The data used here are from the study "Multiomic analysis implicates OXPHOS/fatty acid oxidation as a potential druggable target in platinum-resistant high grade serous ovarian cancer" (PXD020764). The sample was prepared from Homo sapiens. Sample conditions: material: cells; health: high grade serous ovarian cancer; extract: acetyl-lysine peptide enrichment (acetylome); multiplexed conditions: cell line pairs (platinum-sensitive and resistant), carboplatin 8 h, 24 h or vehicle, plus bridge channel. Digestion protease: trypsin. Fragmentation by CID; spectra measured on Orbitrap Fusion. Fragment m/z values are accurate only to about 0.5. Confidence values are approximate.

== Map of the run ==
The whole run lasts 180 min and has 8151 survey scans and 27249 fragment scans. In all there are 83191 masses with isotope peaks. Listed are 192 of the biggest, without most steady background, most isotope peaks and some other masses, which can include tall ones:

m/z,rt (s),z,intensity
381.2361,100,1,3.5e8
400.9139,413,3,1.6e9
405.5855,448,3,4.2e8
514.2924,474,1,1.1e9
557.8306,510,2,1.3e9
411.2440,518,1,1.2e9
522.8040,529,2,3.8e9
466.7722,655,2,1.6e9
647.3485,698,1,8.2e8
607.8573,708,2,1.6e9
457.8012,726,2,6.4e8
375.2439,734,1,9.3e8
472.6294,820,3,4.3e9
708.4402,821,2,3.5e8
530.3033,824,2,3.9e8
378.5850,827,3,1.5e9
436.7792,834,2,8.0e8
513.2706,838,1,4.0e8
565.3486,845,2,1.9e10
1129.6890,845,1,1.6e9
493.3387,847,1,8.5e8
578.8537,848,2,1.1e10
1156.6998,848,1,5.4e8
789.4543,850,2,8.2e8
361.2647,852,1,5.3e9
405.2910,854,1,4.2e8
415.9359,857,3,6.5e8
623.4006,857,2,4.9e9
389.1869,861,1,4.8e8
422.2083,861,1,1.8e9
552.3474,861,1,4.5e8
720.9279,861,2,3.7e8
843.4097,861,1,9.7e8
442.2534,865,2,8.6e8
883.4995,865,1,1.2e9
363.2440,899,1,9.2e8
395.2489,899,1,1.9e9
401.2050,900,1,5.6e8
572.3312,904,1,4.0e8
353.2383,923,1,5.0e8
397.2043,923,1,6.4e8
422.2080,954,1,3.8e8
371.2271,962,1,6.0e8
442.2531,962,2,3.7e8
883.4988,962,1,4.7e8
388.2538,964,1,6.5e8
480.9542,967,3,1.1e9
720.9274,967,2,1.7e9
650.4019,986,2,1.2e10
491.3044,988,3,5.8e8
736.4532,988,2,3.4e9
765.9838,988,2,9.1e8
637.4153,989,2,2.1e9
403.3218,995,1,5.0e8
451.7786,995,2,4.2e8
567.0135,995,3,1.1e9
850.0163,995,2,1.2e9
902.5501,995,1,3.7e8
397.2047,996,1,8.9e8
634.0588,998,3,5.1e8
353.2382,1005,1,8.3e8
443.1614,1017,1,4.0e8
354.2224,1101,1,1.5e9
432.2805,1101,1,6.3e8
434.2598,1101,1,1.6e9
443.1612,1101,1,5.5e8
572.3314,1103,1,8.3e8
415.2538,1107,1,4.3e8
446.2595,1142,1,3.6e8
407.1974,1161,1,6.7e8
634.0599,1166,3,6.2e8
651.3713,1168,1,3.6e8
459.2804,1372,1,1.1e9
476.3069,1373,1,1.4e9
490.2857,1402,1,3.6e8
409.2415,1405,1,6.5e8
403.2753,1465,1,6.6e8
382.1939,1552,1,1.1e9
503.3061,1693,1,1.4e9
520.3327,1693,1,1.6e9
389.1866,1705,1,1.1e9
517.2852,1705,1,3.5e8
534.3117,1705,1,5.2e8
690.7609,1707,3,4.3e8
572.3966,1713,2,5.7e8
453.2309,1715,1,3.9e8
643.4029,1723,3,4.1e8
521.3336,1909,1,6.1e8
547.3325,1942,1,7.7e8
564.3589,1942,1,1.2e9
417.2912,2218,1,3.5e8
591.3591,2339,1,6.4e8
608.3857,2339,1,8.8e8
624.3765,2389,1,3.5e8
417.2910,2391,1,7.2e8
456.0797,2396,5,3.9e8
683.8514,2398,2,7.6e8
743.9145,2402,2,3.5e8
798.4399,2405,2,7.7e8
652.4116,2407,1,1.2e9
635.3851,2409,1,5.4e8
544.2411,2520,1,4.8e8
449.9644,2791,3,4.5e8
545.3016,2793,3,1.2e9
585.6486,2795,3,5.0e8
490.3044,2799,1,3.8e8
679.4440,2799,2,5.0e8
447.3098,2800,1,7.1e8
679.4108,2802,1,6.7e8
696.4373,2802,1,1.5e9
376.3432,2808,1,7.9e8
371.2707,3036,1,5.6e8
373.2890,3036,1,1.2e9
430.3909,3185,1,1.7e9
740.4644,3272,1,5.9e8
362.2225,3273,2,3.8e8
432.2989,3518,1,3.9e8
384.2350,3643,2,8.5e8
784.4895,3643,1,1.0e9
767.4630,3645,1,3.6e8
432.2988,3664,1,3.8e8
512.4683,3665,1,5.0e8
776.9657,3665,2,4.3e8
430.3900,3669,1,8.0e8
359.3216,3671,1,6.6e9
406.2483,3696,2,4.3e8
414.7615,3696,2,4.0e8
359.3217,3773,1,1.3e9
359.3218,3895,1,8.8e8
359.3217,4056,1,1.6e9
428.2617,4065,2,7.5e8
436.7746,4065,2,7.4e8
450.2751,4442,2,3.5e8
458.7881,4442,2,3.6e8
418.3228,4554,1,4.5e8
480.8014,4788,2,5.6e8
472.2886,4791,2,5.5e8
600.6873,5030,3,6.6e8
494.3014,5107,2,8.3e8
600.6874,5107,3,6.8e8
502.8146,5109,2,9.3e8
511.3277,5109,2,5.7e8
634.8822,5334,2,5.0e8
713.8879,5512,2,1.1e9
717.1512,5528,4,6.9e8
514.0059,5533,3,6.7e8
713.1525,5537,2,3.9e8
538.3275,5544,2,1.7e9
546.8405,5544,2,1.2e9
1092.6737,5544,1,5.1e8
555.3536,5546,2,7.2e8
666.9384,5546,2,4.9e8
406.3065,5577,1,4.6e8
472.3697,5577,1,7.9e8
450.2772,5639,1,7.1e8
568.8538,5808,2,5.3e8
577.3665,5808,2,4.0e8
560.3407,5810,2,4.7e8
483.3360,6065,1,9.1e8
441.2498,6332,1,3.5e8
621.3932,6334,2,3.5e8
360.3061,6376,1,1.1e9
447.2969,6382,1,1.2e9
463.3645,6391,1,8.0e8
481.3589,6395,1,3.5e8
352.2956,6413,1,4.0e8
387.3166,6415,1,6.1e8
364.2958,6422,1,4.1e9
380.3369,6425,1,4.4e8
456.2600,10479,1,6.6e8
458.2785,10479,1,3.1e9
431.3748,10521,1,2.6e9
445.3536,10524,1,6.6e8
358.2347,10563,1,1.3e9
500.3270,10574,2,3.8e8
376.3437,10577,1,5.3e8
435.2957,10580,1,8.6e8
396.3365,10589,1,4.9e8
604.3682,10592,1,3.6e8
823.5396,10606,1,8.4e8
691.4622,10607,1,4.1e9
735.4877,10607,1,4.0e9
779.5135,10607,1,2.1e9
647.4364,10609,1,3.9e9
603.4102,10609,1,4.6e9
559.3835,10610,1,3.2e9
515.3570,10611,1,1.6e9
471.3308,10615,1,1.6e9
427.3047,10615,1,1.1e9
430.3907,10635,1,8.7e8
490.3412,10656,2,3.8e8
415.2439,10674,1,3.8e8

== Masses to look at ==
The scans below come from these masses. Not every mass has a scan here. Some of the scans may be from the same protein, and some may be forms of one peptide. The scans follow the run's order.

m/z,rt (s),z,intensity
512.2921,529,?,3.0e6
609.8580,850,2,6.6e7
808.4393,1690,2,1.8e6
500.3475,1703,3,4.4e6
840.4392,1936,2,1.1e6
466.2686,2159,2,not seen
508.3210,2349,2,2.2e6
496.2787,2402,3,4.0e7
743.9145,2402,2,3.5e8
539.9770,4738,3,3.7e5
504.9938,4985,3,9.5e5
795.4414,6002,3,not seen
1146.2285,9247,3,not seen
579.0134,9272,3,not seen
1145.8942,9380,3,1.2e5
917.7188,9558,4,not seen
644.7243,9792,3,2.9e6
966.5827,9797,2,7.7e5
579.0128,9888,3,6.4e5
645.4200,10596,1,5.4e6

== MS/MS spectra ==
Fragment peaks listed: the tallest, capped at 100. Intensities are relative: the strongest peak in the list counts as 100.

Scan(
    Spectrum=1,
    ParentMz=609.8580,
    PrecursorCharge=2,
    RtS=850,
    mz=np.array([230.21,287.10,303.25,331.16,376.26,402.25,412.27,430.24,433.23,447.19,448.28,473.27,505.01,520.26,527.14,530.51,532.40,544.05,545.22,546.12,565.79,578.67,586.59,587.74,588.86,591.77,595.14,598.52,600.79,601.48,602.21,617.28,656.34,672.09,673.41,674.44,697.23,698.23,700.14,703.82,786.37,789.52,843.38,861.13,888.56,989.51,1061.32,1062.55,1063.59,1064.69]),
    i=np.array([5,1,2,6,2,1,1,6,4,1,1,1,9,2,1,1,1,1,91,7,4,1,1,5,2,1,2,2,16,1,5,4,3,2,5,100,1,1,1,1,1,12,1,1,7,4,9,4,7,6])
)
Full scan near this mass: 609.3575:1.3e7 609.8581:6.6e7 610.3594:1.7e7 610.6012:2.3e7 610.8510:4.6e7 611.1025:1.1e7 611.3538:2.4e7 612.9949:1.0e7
Peak labels:
mz,ion
376.26,y1 +K(+229.16)
433.23,y2 +G
617.28,y4 +PS
674.44,y5 +G
789.52,y6 +D
888.56,y7 +V
331.16,b1 +(+229.16)-T
430.24,b2 +V
545.22,b3 +D
602.21,b4 +G
786.37,b6 +PS
656.34,y5-H2O
600.79,precursor-H2O^2
546.12,b3 M+1
Peptide matches:
#1 (+229.16)-TVDGPSGK(+229.16) | firm

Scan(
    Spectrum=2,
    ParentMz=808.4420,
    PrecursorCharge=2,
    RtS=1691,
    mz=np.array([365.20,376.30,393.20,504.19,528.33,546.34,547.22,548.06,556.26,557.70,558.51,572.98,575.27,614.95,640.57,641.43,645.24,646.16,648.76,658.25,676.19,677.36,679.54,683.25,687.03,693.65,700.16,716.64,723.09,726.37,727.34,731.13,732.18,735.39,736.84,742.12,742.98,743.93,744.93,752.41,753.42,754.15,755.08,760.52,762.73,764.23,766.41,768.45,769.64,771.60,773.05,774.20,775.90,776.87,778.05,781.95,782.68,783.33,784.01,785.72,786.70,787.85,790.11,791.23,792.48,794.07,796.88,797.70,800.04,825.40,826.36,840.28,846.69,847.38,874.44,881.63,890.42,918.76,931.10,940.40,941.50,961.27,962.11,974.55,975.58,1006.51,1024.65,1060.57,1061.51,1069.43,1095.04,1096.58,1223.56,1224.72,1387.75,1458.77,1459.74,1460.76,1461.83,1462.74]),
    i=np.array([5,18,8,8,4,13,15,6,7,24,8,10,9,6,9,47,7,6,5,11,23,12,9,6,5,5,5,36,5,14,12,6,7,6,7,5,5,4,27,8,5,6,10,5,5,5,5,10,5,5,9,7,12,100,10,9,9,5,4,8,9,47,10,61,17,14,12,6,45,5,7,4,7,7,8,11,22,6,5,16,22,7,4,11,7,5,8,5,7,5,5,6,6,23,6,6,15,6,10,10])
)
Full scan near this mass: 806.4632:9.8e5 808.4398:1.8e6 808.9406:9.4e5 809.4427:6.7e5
Peak labels:
mz,ion
376.30,y1 +K(+229.16)
547.22,y3 +NG
676.19,y4 +E
791.23,y5 +D
890.42,y6 +V
1060.57,y7 +K(+42.01)
393.20,b1 +(+229.16)-Y
556.26,b2 +Y
726.37,b3 +K(+42.01)
825.40,b4 +V
940.40,b5 +D
1069.43,b6 +E
658.25,y4-H2O
365.20,a1
528.33,a2
548.06,y3 M+1
677.36,y4 M+1
Peptide matches:
#1 (+229.16)-YYK(+42.01)VDENGK(+229.16) | firm

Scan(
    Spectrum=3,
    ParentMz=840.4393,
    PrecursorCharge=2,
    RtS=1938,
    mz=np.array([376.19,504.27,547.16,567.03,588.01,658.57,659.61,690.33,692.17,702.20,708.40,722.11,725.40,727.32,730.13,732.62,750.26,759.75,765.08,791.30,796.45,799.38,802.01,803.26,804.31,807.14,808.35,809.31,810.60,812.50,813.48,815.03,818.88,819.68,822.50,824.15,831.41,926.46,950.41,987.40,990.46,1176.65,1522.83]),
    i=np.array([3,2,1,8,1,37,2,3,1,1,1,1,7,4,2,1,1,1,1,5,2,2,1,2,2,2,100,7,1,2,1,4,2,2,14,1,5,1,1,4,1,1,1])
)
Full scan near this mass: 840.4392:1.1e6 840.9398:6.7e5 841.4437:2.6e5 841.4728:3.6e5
Peak labels:
mz,ion
690.33,y4
803.26,y5 +I
567.03,b3 +(+229.16)-SSY
831.41,precursor-H2O^2
Peptide matches:
#1 (+229.16)-SSYYM(+15.99)IGEQK(+229.16) | good

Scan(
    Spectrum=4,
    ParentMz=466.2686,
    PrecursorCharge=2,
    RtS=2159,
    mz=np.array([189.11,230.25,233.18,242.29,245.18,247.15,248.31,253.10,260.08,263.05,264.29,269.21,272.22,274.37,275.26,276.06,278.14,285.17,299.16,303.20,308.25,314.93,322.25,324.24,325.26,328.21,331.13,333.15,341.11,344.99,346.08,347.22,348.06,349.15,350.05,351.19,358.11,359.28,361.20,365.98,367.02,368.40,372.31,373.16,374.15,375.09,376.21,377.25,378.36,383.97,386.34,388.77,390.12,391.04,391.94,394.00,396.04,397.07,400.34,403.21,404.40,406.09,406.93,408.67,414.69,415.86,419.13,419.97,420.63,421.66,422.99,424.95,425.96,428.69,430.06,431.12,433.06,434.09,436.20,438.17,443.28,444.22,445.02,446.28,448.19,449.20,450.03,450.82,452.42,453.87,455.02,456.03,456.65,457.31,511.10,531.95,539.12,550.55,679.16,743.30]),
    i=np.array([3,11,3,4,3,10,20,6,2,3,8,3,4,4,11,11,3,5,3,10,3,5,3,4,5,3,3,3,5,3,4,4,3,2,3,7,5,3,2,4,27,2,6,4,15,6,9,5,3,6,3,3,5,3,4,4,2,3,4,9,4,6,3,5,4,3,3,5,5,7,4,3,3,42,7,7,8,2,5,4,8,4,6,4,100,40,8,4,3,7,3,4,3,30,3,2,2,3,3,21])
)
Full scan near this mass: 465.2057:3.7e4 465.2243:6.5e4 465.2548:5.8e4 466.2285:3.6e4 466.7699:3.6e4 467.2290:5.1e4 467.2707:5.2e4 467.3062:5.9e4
Peak labels: no ion series assigned
Peptide matches: no confident match

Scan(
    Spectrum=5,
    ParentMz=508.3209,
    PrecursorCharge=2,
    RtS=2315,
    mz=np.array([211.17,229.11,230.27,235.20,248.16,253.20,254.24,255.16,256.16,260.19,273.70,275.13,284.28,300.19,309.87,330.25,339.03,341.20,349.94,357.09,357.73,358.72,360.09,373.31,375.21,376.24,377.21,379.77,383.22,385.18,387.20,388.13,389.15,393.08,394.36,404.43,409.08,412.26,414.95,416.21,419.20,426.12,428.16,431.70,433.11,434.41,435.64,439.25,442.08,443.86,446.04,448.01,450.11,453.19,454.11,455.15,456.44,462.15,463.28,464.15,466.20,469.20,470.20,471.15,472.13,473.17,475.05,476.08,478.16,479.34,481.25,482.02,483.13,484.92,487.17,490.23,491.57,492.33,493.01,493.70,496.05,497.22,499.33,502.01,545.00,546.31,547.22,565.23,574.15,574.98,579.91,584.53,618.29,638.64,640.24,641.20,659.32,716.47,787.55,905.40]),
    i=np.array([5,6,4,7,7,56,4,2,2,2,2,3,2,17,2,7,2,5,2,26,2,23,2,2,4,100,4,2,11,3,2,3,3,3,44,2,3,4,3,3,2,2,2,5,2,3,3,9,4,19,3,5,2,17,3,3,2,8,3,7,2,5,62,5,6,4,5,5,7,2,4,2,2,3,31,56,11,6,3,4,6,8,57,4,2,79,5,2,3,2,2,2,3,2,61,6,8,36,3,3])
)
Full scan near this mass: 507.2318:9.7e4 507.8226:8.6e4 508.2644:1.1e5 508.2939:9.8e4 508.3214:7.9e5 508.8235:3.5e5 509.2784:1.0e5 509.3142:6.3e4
Peak labels:
mz,ion
376.24,y1 +K(+229.16)
546.31,y2 +K(+42.01)
659.32,y3 +L
716.47,y4 +G
358.72,y4^2
787.55,y5 +A
394.36,y5^2
443.86,y6^2 +V
229.11,b2 +(+42.01)-SV
300.19,b3 +A
357.09,b4 +G
470.20,b5 +L
640.24,b6 +K(+42.01)
453.19,b5-NH3
499.33,precursor-H2O^2
377.21,y1 M+1
454.11,b5-NH3 M+1
471.15,b5 M+1
547.22,y2 M+1
641.20,b6 M+1
Peptide matches:
#1 (+42.01)-SVAGLK(+42.01)K(+229.16) | firm

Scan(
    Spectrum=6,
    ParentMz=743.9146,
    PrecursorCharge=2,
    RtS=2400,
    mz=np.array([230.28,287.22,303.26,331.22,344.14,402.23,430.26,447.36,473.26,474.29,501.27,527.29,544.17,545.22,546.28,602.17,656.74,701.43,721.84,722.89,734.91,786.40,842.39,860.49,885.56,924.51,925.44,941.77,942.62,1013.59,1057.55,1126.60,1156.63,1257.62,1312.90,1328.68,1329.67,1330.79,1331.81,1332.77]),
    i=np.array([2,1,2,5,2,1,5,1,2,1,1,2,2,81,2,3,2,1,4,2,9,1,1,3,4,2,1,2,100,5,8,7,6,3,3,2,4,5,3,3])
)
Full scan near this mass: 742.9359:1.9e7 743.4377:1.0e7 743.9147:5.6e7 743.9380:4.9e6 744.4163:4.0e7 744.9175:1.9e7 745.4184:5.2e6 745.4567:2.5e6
Compared with scan 1, the neutral mass is about 268.11 Da heavier. Recurring here: scan 1's b1, b2, b3 and b6. Moved by the same mass: scan 1's y4 to 885.56 (y7 here), y5 to 942.62 (y8 here), y6 to 1057.55 (y9 here), y7 to 1156.63 (y10 here).
Peak labels:
mz,ion
885.56,y7
942.62,y8 +G
1057.55,y9 +D
1156.63,y10 +V
331.22,b1 +(+229.16)-T
430.26,b2 +V
545.22,b3 +D
786.40,b6 +GPS
1013.59,b8 +GK(+42.01)
1126.60,b9 +L
1312.90,b10 +W
924.51,y8-H2O
527.29,b3-H2O
303.26,a1
734.91,precursor-H2O^2
546.28,b3 M+1
Peptide matches:
#1 (+229.16)-TVDGPSGK(+42.01)LWR | firm

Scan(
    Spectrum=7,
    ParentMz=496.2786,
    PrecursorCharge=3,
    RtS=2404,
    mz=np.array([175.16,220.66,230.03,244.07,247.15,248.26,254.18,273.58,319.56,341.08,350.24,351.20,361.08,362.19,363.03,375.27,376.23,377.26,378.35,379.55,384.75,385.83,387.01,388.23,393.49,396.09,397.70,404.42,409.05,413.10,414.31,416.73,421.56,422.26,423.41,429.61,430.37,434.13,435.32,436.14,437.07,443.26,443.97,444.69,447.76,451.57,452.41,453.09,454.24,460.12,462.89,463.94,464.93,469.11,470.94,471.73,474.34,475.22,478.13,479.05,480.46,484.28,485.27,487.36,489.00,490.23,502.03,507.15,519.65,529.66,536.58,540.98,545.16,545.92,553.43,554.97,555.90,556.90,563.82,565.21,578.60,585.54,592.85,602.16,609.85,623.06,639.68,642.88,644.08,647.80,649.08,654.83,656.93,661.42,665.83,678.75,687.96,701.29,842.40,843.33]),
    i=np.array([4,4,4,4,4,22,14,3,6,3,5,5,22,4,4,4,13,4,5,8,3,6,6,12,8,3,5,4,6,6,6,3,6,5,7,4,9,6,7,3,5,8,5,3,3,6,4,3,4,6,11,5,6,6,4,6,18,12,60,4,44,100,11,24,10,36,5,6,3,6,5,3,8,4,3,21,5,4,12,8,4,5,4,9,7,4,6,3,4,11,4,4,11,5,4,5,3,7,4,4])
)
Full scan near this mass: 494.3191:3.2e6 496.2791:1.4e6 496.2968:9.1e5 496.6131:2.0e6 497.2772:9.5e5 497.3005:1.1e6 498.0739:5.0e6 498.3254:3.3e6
Against scan 1, this peptide measures about 268.11 Da heavier. Shared peaks include scan 1's b2, b3 and b4. Shifted by that mass: scan 1's y2 to 701.29 (y5 here).
Peak labels:
mz,ion
361.08,y2 +WR
474.34,y3 +L
701.29,y5 +GK(+42.01)
443.26,y7^2 +PS
430.37,b2 +(+229.16)-TV
545.16,b3 +D
602.16,b4 +G
563.82,b9^2
656.93,b10^2 +W
462.89,y8-H2O^2
554.97,b9-H2O^2
647.80,b10-H2O^2
490.23,precursor-H2O^3
362.19,y2 M+1
Peptide matches:
#1 (+229.16)-TVDGPSGK(+42.01)LWR | firm

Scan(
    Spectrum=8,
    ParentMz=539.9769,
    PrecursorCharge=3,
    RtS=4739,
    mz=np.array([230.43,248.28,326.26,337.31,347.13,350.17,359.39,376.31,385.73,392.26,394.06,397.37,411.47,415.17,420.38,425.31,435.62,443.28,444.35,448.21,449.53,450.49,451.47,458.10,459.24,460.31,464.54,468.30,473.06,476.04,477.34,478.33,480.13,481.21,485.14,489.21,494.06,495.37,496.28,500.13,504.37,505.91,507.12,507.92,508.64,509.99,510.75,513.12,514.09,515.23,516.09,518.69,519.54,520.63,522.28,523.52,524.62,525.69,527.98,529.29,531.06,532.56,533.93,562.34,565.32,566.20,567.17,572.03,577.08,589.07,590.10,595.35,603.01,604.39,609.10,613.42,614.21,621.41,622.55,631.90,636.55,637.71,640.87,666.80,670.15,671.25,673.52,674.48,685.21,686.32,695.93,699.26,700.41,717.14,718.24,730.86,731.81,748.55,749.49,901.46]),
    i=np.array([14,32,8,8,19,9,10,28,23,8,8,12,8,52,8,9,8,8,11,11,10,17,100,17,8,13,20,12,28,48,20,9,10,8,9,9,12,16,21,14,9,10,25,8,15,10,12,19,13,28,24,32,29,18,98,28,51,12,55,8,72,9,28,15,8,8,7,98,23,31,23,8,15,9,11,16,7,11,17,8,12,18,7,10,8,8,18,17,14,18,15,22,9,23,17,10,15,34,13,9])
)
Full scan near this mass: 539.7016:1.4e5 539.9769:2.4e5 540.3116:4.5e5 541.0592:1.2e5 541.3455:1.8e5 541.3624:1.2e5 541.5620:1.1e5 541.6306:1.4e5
Peak labels:
mz,ion
347.13,y3 +DGR
476.04,y4 +E
589.07,y5 +L
717.14,y6 +Q
444.35,y7^2 +K(+42.01)
901.46,b6
451.47,b6^2
515.23,b7^2 +Q
572.03,b8^2 +L
Peptide matches:
#1 (+229.16)-LIFAGK(+42.01)QLEDGR | good

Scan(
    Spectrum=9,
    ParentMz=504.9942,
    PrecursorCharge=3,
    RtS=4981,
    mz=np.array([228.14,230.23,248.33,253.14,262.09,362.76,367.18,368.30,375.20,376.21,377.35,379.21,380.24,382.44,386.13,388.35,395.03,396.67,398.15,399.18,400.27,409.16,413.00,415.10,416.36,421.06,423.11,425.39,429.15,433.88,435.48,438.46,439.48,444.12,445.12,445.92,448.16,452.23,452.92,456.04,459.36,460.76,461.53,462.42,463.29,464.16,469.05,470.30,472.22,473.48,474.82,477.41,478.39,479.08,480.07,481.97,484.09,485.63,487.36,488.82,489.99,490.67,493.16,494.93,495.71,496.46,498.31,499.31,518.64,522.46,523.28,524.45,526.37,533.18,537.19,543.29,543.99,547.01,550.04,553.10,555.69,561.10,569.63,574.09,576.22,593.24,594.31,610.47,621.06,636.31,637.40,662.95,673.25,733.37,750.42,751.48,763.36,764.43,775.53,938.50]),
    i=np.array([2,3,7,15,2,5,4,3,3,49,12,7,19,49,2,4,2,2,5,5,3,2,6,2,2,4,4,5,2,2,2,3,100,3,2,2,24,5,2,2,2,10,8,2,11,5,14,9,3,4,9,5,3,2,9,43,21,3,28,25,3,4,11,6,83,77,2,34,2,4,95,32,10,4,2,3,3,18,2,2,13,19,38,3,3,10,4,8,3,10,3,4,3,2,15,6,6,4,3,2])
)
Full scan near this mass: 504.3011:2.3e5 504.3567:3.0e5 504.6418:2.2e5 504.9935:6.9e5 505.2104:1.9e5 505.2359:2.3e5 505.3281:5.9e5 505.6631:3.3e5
Peak labels:
mz,ion
376.21,y1 +K(+229.16)
523.28,y2 +F
636.31,y3 +L
750.42,y4 +N
460.76,y5^2 +K(+42.01)
367.18,b1 +(+229.16)-H
480.07,b2 +L
593.24,b3 +L
763.36,b4 +K(+42.01)
382.44,b4^2
439.48,b5^2 +N
495.71,b6^2 +L
569.63,b7^2 +F
380.24,b7^3
499.31,precursor-H2O^3
377.35,y1 M+1
524.45,y2 M+1
594.31,b3 M+1
637.40,y3 M+1
751.48,y4 M+1
764.43,b4 M+1
Peptide matches:
#1 (+229.16)-HLLK(+42.01)NLFK(+229.16) | firm

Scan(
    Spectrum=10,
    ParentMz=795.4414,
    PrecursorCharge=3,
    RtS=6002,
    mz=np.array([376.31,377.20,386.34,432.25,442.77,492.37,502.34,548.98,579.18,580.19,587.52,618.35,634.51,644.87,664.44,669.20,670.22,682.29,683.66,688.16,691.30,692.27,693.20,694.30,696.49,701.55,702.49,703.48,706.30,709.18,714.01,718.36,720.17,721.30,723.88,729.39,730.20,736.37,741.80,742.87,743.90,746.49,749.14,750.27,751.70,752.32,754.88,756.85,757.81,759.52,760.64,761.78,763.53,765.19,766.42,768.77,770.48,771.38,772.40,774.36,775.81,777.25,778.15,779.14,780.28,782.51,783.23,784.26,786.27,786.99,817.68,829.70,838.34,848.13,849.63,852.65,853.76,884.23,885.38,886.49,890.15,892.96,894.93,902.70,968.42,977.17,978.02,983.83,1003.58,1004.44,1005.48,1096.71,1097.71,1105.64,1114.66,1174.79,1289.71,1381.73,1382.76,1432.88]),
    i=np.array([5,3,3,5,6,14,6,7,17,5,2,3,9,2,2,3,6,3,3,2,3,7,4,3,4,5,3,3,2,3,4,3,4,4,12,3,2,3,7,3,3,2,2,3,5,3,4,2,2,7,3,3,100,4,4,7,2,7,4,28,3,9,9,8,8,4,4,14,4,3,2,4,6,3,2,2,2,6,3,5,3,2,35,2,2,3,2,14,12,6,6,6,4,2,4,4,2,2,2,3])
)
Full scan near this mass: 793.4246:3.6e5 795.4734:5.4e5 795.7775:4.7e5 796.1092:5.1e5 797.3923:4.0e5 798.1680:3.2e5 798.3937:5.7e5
Peak labels:
mz,ion
432.25,y3 +QER
579.18,y4 +F
1003.58,y8
771.38,b5
983.83,b7 +LV
492.37,b7^2
634.51,b10^2 +ING
1381.73,b11 +N
894.93,b15-H2O^2 or b15-NH3^2
580.19,y4 M+1
772.40,b5 M+1
1004.44,y8 M+1
1382.76,b11 M+1
Peptide matches:
#1 (+229.16)-AENGK(+42.01)LVINGNPITIFQER | firm

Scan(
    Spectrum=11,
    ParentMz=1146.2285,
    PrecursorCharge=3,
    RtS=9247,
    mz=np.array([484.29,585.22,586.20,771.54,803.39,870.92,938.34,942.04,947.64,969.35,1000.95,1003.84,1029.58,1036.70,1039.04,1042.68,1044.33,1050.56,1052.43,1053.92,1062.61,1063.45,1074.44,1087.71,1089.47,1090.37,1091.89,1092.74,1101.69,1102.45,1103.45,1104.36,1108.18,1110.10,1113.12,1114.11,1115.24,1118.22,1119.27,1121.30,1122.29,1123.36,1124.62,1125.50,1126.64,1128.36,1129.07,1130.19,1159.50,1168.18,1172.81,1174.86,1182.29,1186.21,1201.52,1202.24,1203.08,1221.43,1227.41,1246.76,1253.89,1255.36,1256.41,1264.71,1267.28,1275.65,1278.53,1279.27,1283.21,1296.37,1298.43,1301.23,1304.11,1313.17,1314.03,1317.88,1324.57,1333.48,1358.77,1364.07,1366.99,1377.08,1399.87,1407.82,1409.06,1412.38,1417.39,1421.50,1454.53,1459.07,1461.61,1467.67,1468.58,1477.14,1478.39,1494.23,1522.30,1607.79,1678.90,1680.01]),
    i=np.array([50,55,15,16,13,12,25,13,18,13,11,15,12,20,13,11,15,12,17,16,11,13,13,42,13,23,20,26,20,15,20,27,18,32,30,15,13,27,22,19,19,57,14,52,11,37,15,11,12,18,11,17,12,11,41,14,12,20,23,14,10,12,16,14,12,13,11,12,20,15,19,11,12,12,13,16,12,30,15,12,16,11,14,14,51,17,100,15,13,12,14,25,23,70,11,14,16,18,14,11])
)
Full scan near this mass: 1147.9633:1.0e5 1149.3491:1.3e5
Peak labels:
mz,ion
484.29,y4
585.22,y5 +T
771.54,y7 +SV
1317.88,y23^2
803.39,b5
1063.45,b7 +EM
1278.53,b9 +NT
1407.82,b10 +E
1607.79,b12 +EA
1678.90,b13 +A
947.64,b15^2 +NT
1062.61,b17^2 +MV
1201.52,b19^2 +N(+0.98)Y
1283.21,b20^2 +Y
1377.08,b22^2 +TS
1477.14,b24^2 +VT
1159.50,b8-H2O
586.20,y5 M+1
1680.01,b13 M+1
Peptide matches:
#1 (+229.16)-NQAFIEMNTEEAANTMVN(+0.98)YYTSVTPVLR | tentative
#2 (+229.16)-NQAFIEMNTEEAAN(+0.98)TMVNYYTSVTPVLR | speculative
Same sequence; the site is what is uncertain.

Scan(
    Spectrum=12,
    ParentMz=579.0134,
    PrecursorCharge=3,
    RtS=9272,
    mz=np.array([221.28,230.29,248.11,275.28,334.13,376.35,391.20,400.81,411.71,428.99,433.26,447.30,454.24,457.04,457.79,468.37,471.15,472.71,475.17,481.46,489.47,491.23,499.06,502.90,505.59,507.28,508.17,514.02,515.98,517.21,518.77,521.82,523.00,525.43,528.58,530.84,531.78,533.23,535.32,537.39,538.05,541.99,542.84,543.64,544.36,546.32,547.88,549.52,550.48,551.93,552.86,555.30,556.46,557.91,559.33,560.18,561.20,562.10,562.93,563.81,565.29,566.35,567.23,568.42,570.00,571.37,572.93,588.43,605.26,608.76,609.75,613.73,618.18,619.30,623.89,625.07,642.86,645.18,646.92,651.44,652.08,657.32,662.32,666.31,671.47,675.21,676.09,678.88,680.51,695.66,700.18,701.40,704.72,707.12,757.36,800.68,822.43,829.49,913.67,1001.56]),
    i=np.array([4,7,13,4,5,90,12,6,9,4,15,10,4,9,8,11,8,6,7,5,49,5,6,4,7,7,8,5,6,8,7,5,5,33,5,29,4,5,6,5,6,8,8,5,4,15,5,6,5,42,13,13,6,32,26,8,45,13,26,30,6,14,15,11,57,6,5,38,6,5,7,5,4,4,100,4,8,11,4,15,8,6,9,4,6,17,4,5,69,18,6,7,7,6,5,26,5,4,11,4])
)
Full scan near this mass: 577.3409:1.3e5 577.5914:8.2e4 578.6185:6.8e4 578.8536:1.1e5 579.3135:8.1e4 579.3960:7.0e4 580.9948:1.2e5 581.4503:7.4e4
Peak labels:
mz,ion
376.35,y1 +K(+229.16)
489.47,y2 +L
468.37,y6^2
701.40,b5
800.68,b6 +V
913.67,b7 +I
530.84,b8^2 +M(+15.99)
623.89,b10^2 +DA
680.51,b11^2 +L
588.43,b4 or b9^2
Peptide matches:
#1 (+229.16)-PGGFLVIM(+15.99)DALK(+229.16) | firm

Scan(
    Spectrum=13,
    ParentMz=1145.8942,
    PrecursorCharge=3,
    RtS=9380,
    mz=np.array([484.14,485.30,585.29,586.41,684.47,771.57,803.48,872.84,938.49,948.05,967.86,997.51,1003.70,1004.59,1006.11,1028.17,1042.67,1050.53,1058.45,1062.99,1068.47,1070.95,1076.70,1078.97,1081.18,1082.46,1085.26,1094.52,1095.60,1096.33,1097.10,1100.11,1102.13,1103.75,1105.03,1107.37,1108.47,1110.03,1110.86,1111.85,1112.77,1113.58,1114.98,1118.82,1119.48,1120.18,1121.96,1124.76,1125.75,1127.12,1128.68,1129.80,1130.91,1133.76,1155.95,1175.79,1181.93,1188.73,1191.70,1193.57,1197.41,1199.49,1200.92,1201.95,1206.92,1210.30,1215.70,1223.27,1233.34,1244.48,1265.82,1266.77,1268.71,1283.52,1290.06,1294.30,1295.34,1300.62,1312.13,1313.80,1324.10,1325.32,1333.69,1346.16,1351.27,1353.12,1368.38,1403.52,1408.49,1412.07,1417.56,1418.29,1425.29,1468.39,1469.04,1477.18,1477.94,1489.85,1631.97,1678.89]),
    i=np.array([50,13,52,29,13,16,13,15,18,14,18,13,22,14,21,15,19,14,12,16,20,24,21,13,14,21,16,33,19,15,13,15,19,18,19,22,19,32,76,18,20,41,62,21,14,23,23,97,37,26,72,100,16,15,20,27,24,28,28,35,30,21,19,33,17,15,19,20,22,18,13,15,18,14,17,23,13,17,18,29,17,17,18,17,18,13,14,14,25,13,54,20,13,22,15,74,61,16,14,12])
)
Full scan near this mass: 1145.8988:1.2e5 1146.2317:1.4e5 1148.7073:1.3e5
Peak labels:
mz,ion
484.14,y4
585.29,y5 +T
684.47,y6 +V
771.57,y7 +S
1129.80,y20^2
803.48,b5
1678.89,b13
1119.48,b18^2
1477.18,b24^2
1110.86,b18-H2O^2
485.30,y4 M+1
Peptide matches:
#1 (+229.16)-NQAFIEMNTEEAANTMVNYYTSVTPVLR | good

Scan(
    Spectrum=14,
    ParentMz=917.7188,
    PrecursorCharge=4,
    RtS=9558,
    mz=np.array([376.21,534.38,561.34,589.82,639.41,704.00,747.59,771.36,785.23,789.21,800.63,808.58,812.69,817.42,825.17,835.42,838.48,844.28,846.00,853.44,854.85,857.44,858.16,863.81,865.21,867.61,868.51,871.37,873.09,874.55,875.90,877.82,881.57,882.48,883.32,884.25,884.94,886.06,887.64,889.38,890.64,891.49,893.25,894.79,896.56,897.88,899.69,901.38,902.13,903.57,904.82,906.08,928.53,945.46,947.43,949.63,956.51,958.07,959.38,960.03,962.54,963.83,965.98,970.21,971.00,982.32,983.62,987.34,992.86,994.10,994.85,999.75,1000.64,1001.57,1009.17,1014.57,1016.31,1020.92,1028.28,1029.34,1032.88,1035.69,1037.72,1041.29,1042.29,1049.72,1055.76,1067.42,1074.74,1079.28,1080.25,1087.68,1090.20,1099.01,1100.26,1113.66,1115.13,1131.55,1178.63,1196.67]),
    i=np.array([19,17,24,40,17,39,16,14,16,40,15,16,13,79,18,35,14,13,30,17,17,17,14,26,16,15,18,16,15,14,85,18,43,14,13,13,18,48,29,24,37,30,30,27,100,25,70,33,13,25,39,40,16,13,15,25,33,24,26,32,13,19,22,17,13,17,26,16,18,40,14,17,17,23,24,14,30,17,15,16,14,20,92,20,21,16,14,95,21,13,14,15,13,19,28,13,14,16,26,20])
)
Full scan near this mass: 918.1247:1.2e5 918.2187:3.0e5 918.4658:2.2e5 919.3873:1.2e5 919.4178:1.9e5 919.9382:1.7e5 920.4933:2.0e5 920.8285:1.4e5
Peak labels:
mz,ion
376.21,y1 +K(+229.16)
561.34,y4 +GGA
1067.42,y9
835.42,y14^2
886.06,y15^2 +T
1009.17,y17^2 +VF
1037.72,y18^2 +G
1131.55,y20^2 +ST
1178.63,b9
875.90,b15^2
949.63,b16^2 +F
956.51,b25^3
994.10,b26^3 +L
Peptide matches:
#1 (+229.16)-WGDAGAEYVVESTGVFTTMEK(+42.01)AGAHLQGGAK(+229.16) | firm

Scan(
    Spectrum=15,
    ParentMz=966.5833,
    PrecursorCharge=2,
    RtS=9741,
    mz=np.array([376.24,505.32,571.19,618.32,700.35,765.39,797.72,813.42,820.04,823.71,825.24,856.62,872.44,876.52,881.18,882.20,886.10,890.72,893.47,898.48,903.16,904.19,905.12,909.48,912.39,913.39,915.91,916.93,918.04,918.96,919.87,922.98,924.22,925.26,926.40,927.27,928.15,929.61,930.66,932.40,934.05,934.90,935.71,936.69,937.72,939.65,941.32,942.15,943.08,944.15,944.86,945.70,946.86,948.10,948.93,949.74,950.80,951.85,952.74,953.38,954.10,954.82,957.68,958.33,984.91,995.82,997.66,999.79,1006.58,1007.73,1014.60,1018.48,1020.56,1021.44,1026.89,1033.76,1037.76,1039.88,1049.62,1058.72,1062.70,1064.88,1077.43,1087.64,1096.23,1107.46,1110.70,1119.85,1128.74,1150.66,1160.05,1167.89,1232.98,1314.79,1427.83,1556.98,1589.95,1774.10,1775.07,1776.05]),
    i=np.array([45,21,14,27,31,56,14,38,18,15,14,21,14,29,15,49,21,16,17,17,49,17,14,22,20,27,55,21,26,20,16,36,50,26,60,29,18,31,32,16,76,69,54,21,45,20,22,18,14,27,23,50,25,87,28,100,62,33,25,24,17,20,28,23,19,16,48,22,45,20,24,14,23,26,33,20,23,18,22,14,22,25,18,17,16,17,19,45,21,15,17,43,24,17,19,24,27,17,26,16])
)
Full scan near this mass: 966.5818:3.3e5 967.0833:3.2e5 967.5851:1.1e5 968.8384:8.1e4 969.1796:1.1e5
Peak labels:
mz,ion
376.24,y1 +K(+229.16)
505.32,y2 +E
618.32,y3 +L
765.39,y4 +F
1006.58,y6 +AK(+42.01)
1119.85,y7 +L
1589.95,y11
571.19,b3 +(+229.16)-LNN
700.35,b4 +E
813.42,b5 +L
926.40,b6 +L
997.66,b7 +A
1167.89,b8 +K(+42.01)
1314.79,b9 +F
1427.83,b10 +L
1556.98,b11 +E
909.48,b6-NH3
1150.66,b8-NH3
957.68,precursor-H2O^2
927.27,b6 M+1
1007.73,y6 M+1
Peptide matches:
#1 (+229.16)-LNNELLAK(+42.01)FLEK(+229.16) | firm

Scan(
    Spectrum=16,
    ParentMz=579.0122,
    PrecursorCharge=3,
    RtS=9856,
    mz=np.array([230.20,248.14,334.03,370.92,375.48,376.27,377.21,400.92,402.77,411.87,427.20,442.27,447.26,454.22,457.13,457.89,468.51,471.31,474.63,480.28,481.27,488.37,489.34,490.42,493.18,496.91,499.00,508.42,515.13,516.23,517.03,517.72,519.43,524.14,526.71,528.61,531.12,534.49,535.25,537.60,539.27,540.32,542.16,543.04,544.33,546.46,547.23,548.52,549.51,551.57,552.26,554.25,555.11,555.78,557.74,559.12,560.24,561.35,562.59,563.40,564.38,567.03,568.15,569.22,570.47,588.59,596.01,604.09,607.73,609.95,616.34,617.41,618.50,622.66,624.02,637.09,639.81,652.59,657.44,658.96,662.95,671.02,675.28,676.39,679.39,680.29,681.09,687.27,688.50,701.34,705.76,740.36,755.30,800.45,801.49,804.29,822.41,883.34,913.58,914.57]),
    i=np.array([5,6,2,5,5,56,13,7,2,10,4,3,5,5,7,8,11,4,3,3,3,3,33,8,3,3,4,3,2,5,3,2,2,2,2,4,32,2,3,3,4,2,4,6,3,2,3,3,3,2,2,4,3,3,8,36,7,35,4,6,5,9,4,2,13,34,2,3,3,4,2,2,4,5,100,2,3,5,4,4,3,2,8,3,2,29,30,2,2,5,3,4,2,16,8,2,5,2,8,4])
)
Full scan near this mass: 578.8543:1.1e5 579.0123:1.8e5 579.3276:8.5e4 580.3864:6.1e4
The same precursor as scan 12, but 10 min later. Shared peaks include that scan's b6, b7, b8^2, b10^2, b11^2, y1, y2 and y6^2.
Peak labels:
mz,ion
376.27,y1 +K(+229.16)
489.34,y2 +L
822.41,y5 +M(+15.99)DA
411.87,y5^2
468.51,y6^2 +I
701.34,b5
800.45,b6 +V
913.58,b7 +I
531.12,b8^2 +M(+15.99)
588.59,b9^2 +D
624.02,b10^2 +A
680.29,b11^2 +L
377.21,y1 M+1
490.42,y2 M+1
801.49,b6 M+1
914.57,b7 M+1
Peptide matches:
#1 (+229.16)-PGGFLVIM(+15.99)DALK(+229.16) | firm

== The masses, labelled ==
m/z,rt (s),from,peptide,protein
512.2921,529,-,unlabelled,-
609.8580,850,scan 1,(+229.16)-TVDGPSGK(+229.16),GAPDH
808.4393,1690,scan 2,(+229.16)-YYK(+42.01)VDENGK(+229.16),RPS27A
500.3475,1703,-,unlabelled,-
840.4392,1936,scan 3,(+229.16)-SSYYM(+15.99)IGEQK(+229.16),NNMT
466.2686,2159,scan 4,unlabelled,-
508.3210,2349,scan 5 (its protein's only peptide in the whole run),(+42.01)-SVAGLK(+42.01)K(+229.16),SH3GL1 (or a close relative) (rests on one peptide)
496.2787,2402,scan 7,(+229.16)-TVDGPSGK(+42.01)LWR,GAPDH
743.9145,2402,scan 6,(+229.16)-TVDGPSGK(+42.01)LWR,GAPDH
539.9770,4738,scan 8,(+229.16)-LIFAGK(+42.01)QLEDGR,RPS27A (or a close relative)
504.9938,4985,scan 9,(+229.16)-HLLK(+42.01)NLFK(+229.16),NNMT
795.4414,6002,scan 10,(+229.16)-AENGK(+42.01)LVINGNPITIFQER,GAPDH
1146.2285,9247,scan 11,(+229.16)-NQAFIEMNTEEAANTMVN(+0.98)YYTSVTPVLR (uncertain),"PTBP1, if the peptide is right"
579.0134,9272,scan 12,(+229.16)-PGGFLVIM(+15.99)DALK(+229.16),NNMT
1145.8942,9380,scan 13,(+229.16)-NQAFIEMNTEEAANTMVNYYTSVTPVLR,PTBP1
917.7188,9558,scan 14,(+229.16)-WGDAGAEYVVESTGVFTTMEK(+42.01)AGAHLQGGAK(+229.16),GAPDH
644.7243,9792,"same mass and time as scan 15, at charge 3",(+229.16)-LNNELLAK(+42.01)FLEK(+229.16),"SERPINA1 of Bos taurus, a contaminant"
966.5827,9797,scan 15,(+229.16)-LNNELLAK(+42.01)FLEK(+229.16),"SERPINA1 of Bos taurus, a contaminant"
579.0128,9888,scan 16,(+229.16)-PGGFLVIM(+15.99)DALK(+229.16),NNMT
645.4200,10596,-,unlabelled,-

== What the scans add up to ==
- Scans 1, 6, 7, 10 and 14: 4 peptides of Glyceraldehyde-3-phosphate dehydrogenase (GAPDH, P04406). These scans cover residues 62-80, 87-117 and 187-197 of its 335 residues.
- Scans 2 and 8: 2 peptides of Ubiquitin-ribosomal protein eS31 fusion protein (RPS27A, P62979). These scans cover residues 43-54 and 105-113 of its 156 residues. 1 of the peptides could also come from a close relative.
- Scans 3, 9, 12 and 16: 3 peptides of Nicotinamide N-methyltransferase (NNMT, P40261). These scans cover residues 40-47 and 189-210 of its 264 residues.